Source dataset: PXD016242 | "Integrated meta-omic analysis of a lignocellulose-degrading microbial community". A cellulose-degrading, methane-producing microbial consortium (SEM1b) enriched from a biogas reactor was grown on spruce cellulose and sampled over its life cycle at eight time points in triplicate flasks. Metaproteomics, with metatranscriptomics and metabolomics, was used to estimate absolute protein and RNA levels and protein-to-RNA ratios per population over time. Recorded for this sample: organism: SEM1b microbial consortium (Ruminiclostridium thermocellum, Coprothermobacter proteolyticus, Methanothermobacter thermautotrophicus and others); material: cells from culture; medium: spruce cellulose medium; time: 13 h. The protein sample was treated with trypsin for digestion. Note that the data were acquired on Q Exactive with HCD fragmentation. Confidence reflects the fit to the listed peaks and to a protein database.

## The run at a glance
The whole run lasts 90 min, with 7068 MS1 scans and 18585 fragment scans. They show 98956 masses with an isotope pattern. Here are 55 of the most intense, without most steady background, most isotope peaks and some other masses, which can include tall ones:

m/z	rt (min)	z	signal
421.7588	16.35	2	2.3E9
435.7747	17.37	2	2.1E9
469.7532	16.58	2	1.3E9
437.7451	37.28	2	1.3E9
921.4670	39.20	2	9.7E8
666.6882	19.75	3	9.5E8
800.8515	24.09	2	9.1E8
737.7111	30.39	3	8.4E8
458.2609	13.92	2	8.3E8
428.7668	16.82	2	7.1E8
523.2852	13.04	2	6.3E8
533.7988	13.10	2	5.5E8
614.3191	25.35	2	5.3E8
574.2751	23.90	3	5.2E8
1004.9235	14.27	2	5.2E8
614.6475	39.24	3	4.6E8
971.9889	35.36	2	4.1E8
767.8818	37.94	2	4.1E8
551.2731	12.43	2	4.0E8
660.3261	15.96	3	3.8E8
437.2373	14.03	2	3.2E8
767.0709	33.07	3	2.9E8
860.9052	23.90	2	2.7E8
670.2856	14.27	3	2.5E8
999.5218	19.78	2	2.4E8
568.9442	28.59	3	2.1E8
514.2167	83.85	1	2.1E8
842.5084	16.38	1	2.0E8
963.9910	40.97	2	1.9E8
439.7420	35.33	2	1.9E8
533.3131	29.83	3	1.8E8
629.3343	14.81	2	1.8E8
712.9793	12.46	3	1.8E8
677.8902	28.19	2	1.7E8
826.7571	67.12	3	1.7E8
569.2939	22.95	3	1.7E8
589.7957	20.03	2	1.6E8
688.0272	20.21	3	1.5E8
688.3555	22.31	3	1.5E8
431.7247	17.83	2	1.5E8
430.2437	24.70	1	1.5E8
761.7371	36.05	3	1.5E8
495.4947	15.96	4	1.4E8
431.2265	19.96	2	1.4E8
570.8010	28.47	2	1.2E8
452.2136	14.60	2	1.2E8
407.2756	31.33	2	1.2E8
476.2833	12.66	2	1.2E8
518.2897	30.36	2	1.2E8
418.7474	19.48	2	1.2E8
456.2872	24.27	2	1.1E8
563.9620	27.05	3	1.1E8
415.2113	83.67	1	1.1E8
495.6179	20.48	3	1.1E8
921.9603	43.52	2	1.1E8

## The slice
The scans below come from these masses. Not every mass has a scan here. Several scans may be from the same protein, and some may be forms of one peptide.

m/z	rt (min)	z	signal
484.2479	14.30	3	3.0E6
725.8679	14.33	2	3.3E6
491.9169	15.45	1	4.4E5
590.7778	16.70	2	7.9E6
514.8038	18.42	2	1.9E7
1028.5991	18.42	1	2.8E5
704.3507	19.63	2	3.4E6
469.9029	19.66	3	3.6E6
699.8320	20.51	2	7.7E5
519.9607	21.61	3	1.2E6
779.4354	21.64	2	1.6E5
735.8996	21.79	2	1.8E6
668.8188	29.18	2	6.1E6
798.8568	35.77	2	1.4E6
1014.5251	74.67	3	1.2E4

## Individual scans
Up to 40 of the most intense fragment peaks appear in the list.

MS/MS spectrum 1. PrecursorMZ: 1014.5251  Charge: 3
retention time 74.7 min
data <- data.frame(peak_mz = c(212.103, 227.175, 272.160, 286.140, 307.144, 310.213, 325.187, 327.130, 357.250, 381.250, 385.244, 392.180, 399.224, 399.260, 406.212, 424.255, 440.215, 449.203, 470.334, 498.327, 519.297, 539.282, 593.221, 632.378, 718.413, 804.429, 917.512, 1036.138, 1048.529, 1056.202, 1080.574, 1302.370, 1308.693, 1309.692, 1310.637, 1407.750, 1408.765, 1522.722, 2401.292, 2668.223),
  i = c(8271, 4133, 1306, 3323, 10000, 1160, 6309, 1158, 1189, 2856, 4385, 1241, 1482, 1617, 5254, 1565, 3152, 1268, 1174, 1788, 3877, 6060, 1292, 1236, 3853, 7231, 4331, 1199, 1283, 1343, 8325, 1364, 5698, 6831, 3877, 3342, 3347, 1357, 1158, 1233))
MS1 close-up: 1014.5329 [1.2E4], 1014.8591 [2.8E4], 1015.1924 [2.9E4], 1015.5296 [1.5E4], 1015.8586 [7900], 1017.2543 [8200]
Proposed peptide: IITAVGYSGADFDPNLVDIYIGDLLVC[Carbamidomethyl]K
Est. probability: 0.99
Protein: Arginine biosynthesis bifunctional protein ArgJ (argJ, A3DBJ3, Acetivibrio thermocellus)
Fragment annotation: [(307.144, "y2+"), (1080.574, "y9+"), (212.103, "int. PN"), (804.429, "y7+"), (1309.692, "y11+ 13C"), (325.187, "int. PNL"), (539.282, "int. PNLVD"), (1308.693, "y11+"), (406.212, "y3+"), (385.244, "int. ITAV"), (917.512, "y8+"), (227.175, "b2+"), (519.297, "y4+"), (1310.637, "b13+"), (718.413, "b7+"), (1408.765, "y12+ 13C"), (1407.750, "y12+"), (286.140, "int. IGD"), (440.215, "int. DPNL"), (381.250, "b4-H2O+"), (498.327, "b5+"), (399.260, "b4+"), (424.255, "int. PNLV"), (399.224, "int. IGDL"), (272.160, "int. TAV"), (1048.529, "b11+"), (449.203, "int. YIGD"), (392.180, "int. DIY"), (632.378, "y5+"), (470.334, "a5+"), (310.213, "b3-H2O+"), (327.130, "int. DPN")]

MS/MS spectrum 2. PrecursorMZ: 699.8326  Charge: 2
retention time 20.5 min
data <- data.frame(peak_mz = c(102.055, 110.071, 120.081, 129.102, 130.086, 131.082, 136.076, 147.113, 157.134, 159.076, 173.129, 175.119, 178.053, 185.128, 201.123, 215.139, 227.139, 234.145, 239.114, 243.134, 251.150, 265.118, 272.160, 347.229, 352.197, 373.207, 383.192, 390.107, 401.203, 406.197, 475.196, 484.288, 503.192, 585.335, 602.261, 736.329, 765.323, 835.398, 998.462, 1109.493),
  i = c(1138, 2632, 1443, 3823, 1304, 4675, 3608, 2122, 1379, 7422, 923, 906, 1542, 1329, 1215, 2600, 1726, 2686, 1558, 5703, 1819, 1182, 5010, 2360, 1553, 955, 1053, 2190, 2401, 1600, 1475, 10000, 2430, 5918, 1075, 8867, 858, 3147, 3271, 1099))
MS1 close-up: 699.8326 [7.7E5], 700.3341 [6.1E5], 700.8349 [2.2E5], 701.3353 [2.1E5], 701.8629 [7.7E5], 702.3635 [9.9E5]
Proposed peptide: SALEYVC[Trioxidation]THLSK
Est. probability: 0.90
Protein: Arginine biosynthesis bifunctional protein ArgJ (argJ, A3DBJ3, Acetivibrio thermocellus)
Fragment annotation: [(484.288, "y4+"), (736.329, "y6+"), (159.076, "b2+"), (585.335, "y5+"), (243.134, "int. LE"), (272.160, "b3+"), (131.082, "a2+"), (129.102, "y1-H2O+"), (136.076, "Y immonium"), (998.462, "y8+"), (835.398, "y7+"), (234.145, "y2+"), (110.071, "H immonium"), (215.139, "int. LE-CO"), (503.192, "int. C[Trioxidation]THL"), (401.203, "b4+"), (347.229, "y3+"), (390.107, "int. C[Trioxidation]TH"), (147.113, "y1+"), (251.150, "int. HL"), (406.197, "int. LEY"), (239.114, "int. TH"), (352.197, "int. THL"), (157.134, "int. AL-CO"), (185.128, "int. AL"), (130.086, "y1-NH3+"), (201.123, "int. LS"), (102.055, "E immonium"), (1109.493, "y9-H2O+"), (383.192, "b4-H2O+"), (373.207, "a4+"), (173.129, "int. LS-CO")]

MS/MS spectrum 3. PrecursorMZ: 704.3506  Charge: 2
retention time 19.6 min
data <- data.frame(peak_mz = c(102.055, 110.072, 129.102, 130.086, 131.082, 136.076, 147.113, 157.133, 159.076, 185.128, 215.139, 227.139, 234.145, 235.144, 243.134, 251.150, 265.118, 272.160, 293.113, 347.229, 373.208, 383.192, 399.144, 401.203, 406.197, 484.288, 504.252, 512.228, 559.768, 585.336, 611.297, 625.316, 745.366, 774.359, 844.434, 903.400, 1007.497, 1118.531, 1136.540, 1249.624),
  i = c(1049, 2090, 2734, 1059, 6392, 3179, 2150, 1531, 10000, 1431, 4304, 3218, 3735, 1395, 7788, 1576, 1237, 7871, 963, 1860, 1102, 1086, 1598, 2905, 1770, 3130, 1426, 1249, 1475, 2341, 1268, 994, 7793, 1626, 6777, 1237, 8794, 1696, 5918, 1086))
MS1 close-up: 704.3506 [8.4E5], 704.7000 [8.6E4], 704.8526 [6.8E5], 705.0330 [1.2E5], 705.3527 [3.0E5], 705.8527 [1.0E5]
Compared with scan 2, the neutral mass is about 9.04 Da heavier. Shared peaks include that scan's b2+, b3+, b4+, y1+, y2+, y3+, y4+ and y5+. Shifted by that mass: scan 2's y6+ to 745.366, y7+ to 844.434, y8+ to 1007.497.
Proposed peptide: SALEYVC[Carbamidomethyl]THLSK
Est. probability: 0.99
Protein: Arginine biosynthesis bifunctional protein ArgJ (argJ, A3DBJ3, Acetivibrio thermocellus)
Fragment annotation: [(159.076, "b2+"), (1007.497, "y8+"), (272.160, "b3+"), (745.366, "y6+"), (243.134, "int. LE"), (844.434, "y7+"), (131.082, "a2+"), (1136.540, "y9+"), (215.139, "int. LE-CO"), (234.145, "y2+"), (136.076, "Y immonium"), (484.288, "y4+"), (401.203, "b4+"), (129.102, "y1-H2O+"), (585.336, "y5+"), (147.113, "y1+"), (110.072, "H immonium"), (347.229, "y3+"), (406.197, "int. LEY"), (1118.531, "y9-H2O+"), (399.144, "int. C[Carbamidomethyl]TH"), (251.150, "int. HL"), (157.133, "int. AL-CO"), (559.768, "y9-H2O++"), (185.128, "int. AL"), (504.252, "y8++"), (512.228, "int. C[Carbamidomethyl]THL"), (265.118, "int. EY-CO"), (373.208, "a4+"), (383.192, "b4-H2O+"), (1249.624, "y10+"), (130.086, "y1-NH3+"), (102.055, "E immonium"), (625.316, "y10++"), (293.113, "int. EY")]

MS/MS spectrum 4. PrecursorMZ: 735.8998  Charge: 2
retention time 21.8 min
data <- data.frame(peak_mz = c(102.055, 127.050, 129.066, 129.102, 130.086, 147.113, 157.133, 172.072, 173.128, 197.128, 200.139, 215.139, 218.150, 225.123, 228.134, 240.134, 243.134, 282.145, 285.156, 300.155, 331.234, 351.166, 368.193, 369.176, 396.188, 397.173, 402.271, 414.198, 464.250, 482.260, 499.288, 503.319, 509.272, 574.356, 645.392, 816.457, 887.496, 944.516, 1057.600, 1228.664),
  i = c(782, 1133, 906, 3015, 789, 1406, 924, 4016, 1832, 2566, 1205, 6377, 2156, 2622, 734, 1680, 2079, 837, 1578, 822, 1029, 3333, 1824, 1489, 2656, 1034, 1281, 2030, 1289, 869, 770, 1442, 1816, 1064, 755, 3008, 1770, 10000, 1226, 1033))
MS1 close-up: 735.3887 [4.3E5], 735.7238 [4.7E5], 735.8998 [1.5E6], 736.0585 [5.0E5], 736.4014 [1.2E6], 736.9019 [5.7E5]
Proposed peptide: EIGNIGAGNAATALAK
Est. probability: 0.99
Protein: CheY-P phosphatase CheC (cheC, L7VLX2, Thermoclostridium stercorarium)
Fragment annotation: [(944.516, "y11+"), (215.139, "a2+"), (172.072, "int. GN"), (129.102, "y1-H2O+"), (816.457, "y9+"), (396.188, "b4-H2O+"), (225.123, "b2-H2O+"), (218.150, "y2+"), (243.134, "b2+"), (414.198, "b4+"), (509.272, "b5-H2O+"), (887.496, "y10+"), (285.156, "int. IGN"), (503.319, "y5+"), (147.113, "y1+"), (464.250, "y11-NH3++"), (402.271, "y4+"), (1057.600, "y12+"), (200.139, "y2-H2O+"), (574.356, "y6+"), (397.173, "b4-NH3+"), (1228.664, "y14+"), (331.234, "y3+"), (129.066, "int. GA"), (282.145, "b3-H2O+"), (300.155, "b3+"), (130.086, "y1-NH3+"), (102.055, "a1+"), (645.392, "y7+"), (228.134, "int. NI")]

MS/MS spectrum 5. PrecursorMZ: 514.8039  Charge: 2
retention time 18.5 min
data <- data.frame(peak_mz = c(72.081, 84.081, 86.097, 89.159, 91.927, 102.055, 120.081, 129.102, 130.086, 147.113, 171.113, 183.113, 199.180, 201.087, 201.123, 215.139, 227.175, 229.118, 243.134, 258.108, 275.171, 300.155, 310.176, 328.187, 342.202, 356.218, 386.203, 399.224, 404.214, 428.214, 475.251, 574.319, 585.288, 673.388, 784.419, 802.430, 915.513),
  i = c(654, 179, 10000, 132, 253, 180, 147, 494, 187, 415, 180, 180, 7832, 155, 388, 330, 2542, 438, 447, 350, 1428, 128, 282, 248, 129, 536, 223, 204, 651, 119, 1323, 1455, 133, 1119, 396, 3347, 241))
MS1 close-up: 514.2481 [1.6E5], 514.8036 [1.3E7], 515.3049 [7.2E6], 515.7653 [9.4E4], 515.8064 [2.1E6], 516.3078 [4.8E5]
Proposed peptide: LIEVVAEGAK
Est. probability: 0.99
Protein: Arginine biosynthesis bifunctional protein ArgJ (argJ, A3DBJ3, Acetivibrio thermocellus)
Fragment annotation: [(86.097, "L/I immonium"), (199.180, "a2+"), (802.430, "y8+"), (227.175, "b2+"), (574.319, "y6+"), (275.171, "y3+"), (475.251, "y5+"), (673.388, "y7+"), (72.081, "V immonium"), (404.214, "y4+"), (356.218, "b3+"), (129.102, "y1-H2O+"), (243.134, "int. IE"), (229.118, "int. EV"), (147.113, "y1+"), (784.419, "y8-H2O+"), (201.123, "y2-NH3+"), (258.108, "int. AEG"), (215.139, "int. IE-CO"), (310.176, "int. EVV-H2O"), (328.187, "int. EVV"), (915.513, "y9+"), (386.203, "y4-H2O+"), (399.224, "int. EVVA"), (130.086, "y1-NH3+"), (171.113, "int. VA"), (102.055, "E immonium"), (84.081, "K-NH3 immonium"), (201.087, "int. AE"), (342.202, "int. IEV"), (300.155, "int. VAE")]

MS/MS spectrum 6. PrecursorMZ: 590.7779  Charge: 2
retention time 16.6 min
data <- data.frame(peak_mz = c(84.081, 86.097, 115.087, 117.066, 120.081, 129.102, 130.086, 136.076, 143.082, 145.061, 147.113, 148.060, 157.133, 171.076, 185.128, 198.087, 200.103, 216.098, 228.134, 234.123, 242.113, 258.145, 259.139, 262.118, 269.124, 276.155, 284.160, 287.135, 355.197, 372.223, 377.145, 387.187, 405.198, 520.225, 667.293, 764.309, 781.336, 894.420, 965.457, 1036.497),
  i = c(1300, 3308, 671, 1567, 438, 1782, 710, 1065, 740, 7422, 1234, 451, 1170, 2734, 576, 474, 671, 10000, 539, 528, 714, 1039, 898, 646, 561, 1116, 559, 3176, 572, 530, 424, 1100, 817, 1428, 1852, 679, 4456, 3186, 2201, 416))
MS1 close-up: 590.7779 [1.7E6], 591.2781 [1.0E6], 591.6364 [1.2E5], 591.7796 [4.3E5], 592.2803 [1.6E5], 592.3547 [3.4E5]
Proposed peptide: SGAALNFDEEK
Est. probability: 0.99
Protein: Arginine biosynthesis bifunctional protein ArgJ (argJ, A3DBJ3, Acetivibrio thermocellus)
Fragment annotation: [(216.098, "b3+"), (145.061, "b2+"), (781.336, "y6+"), (86.097, "L/I immonium"), (894.420, "y7+"), (287.135, "b4+"), (965.457, "y8+"), (667.293, "y5+"), (129.102, "y1-H2O+"), (117.066, "a2+"), (520.225, "y4+"), (84.081, "K-NH3 immonium"), (147.113, "y1+"), (157.133, "int. AL-CO"), (276.155, "y2+"), (387.187, "y3-H2O+"), (258.145, "y2-H2O+"), (259.139, "a4+"), (405.198, "y3+"), (143.082, "int. AA"), (130.086, "y1-NH3+"), (764.309, "y6-NH3+"), (115.087, "int. AA-CO"), (200.103, "int. GAA"), (262.118, "int. NF"), (185.128, "int. AL"), (269.124, "b4-H2O+"), (228.134, "int. LN"), (234.123, "int. NF-CO"), (198.087, "b3-H2O+"), (120.081, "F immonium"), (377.145, "int. NFD"), (1036.497, "y9+")]

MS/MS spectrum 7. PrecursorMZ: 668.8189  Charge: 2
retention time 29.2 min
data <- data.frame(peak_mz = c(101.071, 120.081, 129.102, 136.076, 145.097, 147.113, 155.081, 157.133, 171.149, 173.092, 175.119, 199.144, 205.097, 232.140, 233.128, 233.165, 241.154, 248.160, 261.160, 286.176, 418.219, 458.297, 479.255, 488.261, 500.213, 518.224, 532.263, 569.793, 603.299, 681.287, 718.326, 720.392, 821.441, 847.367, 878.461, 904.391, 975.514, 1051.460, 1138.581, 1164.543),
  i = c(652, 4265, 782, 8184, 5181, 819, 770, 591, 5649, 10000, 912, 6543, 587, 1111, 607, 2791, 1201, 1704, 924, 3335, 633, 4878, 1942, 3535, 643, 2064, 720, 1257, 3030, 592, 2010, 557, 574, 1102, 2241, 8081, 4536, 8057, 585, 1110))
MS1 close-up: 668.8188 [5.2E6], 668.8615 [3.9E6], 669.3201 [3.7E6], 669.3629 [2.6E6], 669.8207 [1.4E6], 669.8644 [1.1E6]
Proposed peptide: TAIFGEDANWGR
Est. probability: 0.99
Protein: Arginine biosynthesis bifunctional protein ArgJ (argJ, A3DBJ3, Acetivibrio thermocellus)
Fragment annotation: [(173.092, "b2+"), (904.391, "y8+"), (1051.460, "y9+"), (145.097, "a2+"), (120.081, "F immonium"), (286.176, "b3+"), (603.299, "y5+"), (233.165, "int. IF-CO"), (718.326, "y6+"), (232.140, "y2+"), (1164.543, "y10+"), (847.367, "y7+"), (261.160, "int. IF"), (175.119, "y1+"), (155.081, "b2-H2O+"), (532.263, "y4+"), (418.219, "y3+"), (205.097, "int. FG")]

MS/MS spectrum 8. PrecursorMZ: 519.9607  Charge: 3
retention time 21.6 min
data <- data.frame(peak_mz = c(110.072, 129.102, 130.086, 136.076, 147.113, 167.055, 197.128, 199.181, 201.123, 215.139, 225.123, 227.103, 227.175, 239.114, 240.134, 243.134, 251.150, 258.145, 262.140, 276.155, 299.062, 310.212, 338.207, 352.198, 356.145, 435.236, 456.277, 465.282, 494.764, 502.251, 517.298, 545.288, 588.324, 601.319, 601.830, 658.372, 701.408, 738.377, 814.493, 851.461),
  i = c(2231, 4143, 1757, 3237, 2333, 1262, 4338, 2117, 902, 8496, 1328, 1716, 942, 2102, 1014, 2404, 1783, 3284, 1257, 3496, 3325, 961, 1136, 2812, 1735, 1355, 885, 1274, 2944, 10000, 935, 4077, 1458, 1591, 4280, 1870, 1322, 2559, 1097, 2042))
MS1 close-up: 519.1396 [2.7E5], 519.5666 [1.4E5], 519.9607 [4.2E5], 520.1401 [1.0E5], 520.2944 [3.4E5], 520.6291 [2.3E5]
Proposed peptide: ELILTHLHVPEEK
Est. probability: 0.99
Protein: Nitric oxide reductase (Type A flavoprotein FprA) (FMNprotein fprA) (Flavoprotein A) (COPRO5265_0164, B5Y6Y8, Coprothermobacter proteolyticus)
Fragment annotation: [(502.251, "y4+"), (215.139, "a2+"), (197.128, "int. VP"), (601.830, "y10++"), (129.102, "y1-H2O+"), (545.288, "y9++"), (276.155, "y2+"), (258.145, "y2-H2O+"), (494.764, "y8++"), (352.198, "int. LTH"), (738.377, "y6+"), (243.134, "b2+"), (147.113, "y1+"), (110.072, "H immonium"), (199.181, "int. LI-CO"), (239.114, "int. TH"), (851.461, "y7+"), (658.372, "y11++"), (251.150, "int. HL"), (130.086, "y1-NH3+"), (356.145, "int. PEE"), (227.103, "int. PE"), (601.319, "y5+"), (225.123, "b2-H2O+"), (465.282, "int. ILTH"), (338.207, "b3-H2O+"), (227.175, "int. LI")]

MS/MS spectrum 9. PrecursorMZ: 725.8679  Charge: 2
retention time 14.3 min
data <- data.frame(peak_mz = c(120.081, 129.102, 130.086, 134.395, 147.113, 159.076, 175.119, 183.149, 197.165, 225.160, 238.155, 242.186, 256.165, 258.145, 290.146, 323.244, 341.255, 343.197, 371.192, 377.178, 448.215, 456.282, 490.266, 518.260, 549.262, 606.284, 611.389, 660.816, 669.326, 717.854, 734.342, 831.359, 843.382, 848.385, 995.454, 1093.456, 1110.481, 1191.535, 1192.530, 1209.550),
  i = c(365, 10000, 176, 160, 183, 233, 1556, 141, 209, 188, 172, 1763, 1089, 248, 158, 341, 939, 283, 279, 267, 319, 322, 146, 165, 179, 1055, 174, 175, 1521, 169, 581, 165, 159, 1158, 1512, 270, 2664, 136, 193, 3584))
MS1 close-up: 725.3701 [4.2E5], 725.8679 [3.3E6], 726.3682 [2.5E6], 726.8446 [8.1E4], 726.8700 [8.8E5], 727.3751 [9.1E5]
Proposed peptide: IKVDFNQGTASDR
Est. probability: 0.99
Protein: Arginine biosynthesis bifunctional protein ArgJ (argJ, A3DBJ3, Acetivibrio thermocellus)
Fragment annotation: [(1209.550, "y11+"), (1110.481, "y10+"), (242.186, "b2+"), (175.119, "y1+"), (669.326, "y12++"), (995.454, "y9+"), (848.385, "y8+"), (606.284, "y6+"), (341.255, "b3+"), (734.342, "y7+"), (120.081, "F immonium"), (323.244, "b3-H2O+"), (456.282, "b4+"), (448.215, "y4+"), (343.197, "int. KVD"), (1093.456, "y10-NH3+"), (377.178, "y3+"), (159.076, "int. GT"), (1192.530, "y11-NH3+"), (225.160, "b2-NH3+"), (549.262, "y5+"), (660.816, "y12-NH3++"), (831.359, "y8-NH3+"), (290.146, "y2+"), (490.266, "int. KVDF"), (1191.535, "y11-H2O+")]

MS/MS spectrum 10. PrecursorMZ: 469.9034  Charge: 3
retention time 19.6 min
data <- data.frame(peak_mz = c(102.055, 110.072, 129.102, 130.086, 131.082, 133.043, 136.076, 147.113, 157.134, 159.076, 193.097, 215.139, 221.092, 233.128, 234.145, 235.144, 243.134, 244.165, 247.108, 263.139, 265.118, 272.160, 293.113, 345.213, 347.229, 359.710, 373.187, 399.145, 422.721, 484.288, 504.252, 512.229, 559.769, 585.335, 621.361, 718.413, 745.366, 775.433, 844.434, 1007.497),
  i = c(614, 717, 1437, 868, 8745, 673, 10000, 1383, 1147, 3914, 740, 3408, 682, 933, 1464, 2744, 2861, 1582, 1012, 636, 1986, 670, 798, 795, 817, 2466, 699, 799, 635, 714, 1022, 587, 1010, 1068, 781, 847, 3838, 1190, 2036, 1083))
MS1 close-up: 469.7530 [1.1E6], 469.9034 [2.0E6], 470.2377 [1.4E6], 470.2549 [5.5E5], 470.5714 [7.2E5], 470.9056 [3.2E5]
Same neutral mass as scan 3, in a different charge state and at about the same time. The peaks in common include scan 3's y2+, y3+, y4+, y5+, y6+, y7+, y8+ and y8++.
Proposed peptide: SALEYVC[Carbamidomethyl]THLSK
Est. probability: 0.99
Protein: Arginine biosynthesis bifunctional protein ArgJ (argJ, A3DBJ3, Acetivibrio thermocellus)
Fragment annotation: [(136.076, "Y immonium"), (131.082, "a2+"), (159.076, "b2+"), (745.366, "y6+"), (215.139, "int. LE-CO"), (243.134, "int. LE"), (235.144, "int. YV-CO"), (844.434, "y7+"), (265.118, "int. EY-CO"), (244.165, "a3+"), (234.145, "y2+"), (129.102, "y1-H2O+"), (147.113, "y1+"), (1007.497, "y8+"), (585.335, "y5+"), (504.252, "y8++"), (559.769, "y9-H2O++"), (130.086, "y1-NH3+"), (347.229, "y3+"), (399.145, "int. C[Carbamidomethyl]TH"), (293.113, "int. EY"), (110.072, "H immonium"), (484.288, "y4+"), (373.187, "y6++"), (133.043, "C(cam) immonium"), (272.160, "b3+"), (263.139, "int. YV"), (422.721, "y7++"), (102.055, "E immonium"), (512.229, "int. C[Carbamidomethyl]THL")]
Likely co-fragmented peptide: YGPYLTPK/2 at m/z 469.75, with b2+ 221.092, y3+ 345.213, y5+ 621.361, y6+ 718.413, y7+ 775.433

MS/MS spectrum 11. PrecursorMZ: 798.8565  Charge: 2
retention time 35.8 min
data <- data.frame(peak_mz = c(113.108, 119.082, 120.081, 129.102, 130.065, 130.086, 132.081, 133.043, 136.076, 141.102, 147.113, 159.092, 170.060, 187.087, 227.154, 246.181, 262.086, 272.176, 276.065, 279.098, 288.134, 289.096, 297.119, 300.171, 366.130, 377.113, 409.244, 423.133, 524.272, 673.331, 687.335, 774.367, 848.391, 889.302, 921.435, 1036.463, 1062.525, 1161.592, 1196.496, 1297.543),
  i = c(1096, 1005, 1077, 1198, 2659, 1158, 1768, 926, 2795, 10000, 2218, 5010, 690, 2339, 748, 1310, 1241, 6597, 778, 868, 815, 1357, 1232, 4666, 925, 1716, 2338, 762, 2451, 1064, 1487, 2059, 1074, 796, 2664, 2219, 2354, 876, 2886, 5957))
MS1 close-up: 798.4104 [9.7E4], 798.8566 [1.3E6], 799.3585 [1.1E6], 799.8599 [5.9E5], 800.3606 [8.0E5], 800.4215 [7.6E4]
Proposed peptide: IWTC[Carbamidomethyl]DFSYDYVK
Est. probability: 0.98
Protein: Arginine biosynthesis bifunctional protein ArgJ (argJ, A3DBJ3, Acetivibrio thermocellus)
Fragment annotation: [(272.176, "a2+"), (1297.543, "y10+"), (159.092, "W immonium"), (300.171, "b2+"), (1196.496, "y9+"), (136.076, "Y immonium"), (921.435, "y7+"), (524.272, "y4+"), (409.244, "y3+"), (1036.463, "y8+"), (147.113, "y1+"), (774.367, "y6+"), (377.113, "int. TC[Carbamidomethyl]D"), (687.335, "y5+"), (246.181, "y2+"), (262.086, "int. TC[Carbamidomethyl]"), (129.102, "y1-H2O+"), (130.086, "y1-NH3+"), (120.081, "F immonium"), (133.043, "C(cam) immonium"), (366.130, "int. SYD"), (279.098, "int. YD"), (288.134, "int. WT"), (276.065, "int. C[Carbamidomethyl]D"), (423.133, "int. C[Carbamidomethyl]DF")]

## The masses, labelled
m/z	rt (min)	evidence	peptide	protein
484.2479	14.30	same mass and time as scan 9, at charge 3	IKVDFNQGTASDR	argJ
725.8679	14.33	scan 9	IKVDFNQGTASDR	argJ
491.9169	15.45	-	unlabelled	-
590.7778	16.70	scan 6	SGAALNFDEEK	argJ
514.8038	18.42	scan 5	LIEVVAEGAK	argJ
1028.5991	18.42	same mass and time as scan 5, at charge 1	LIEVVAEGAK	argJ
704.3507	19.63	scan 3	SALEYVC[Carbamidomethyl]THLSK	argJ
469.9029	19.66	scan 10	SALEYVC[Carbamidomethyl]THLSK	argJ
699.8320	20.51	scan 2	SALEYVC[Trioxidation]THLSK	argJ
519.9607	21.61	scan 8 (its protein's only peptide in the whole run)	ELILTHLHVPEEK	Nitric oxide reductase (Type A flavoprotein FprA) (FMNprotein fprA) (Flavoprotein A) (B5Y6Y8) (rests on one peptide)
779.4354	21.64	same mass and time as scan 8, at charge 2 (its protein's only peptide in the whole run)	ELILTHLHVPEEK	Nitric oxide reductase (Type A flavoprotein FprA) (FMNprotein fprA) (Flavoprotein A) (B5Y6Y8) (rests on one peptide)
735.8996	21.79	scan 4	EIGNIGAGNAATALAK	cheC
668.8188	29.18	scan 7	TAIFGEDANWGR	argJ
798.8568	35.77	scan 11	IWTC[Carbamidomethyl]DFSYDYVK	argJ
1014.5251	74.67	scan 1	IITAVGYSGADFDPNLVDIYIGDLLVC[Carbamidomethyl]K	argJ

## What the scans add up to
- Scans 1, 2, 3, 5, 6, 7, 9, 10 and 11: 7 peptides of Arginine biosynthesis bifunctional protein ArgJ (argJ, A3DBJ3, Acetivibrio thermocellus). These scans cover residues 256-267, 279-288, 308-358 and 370-394 of its 401 residues.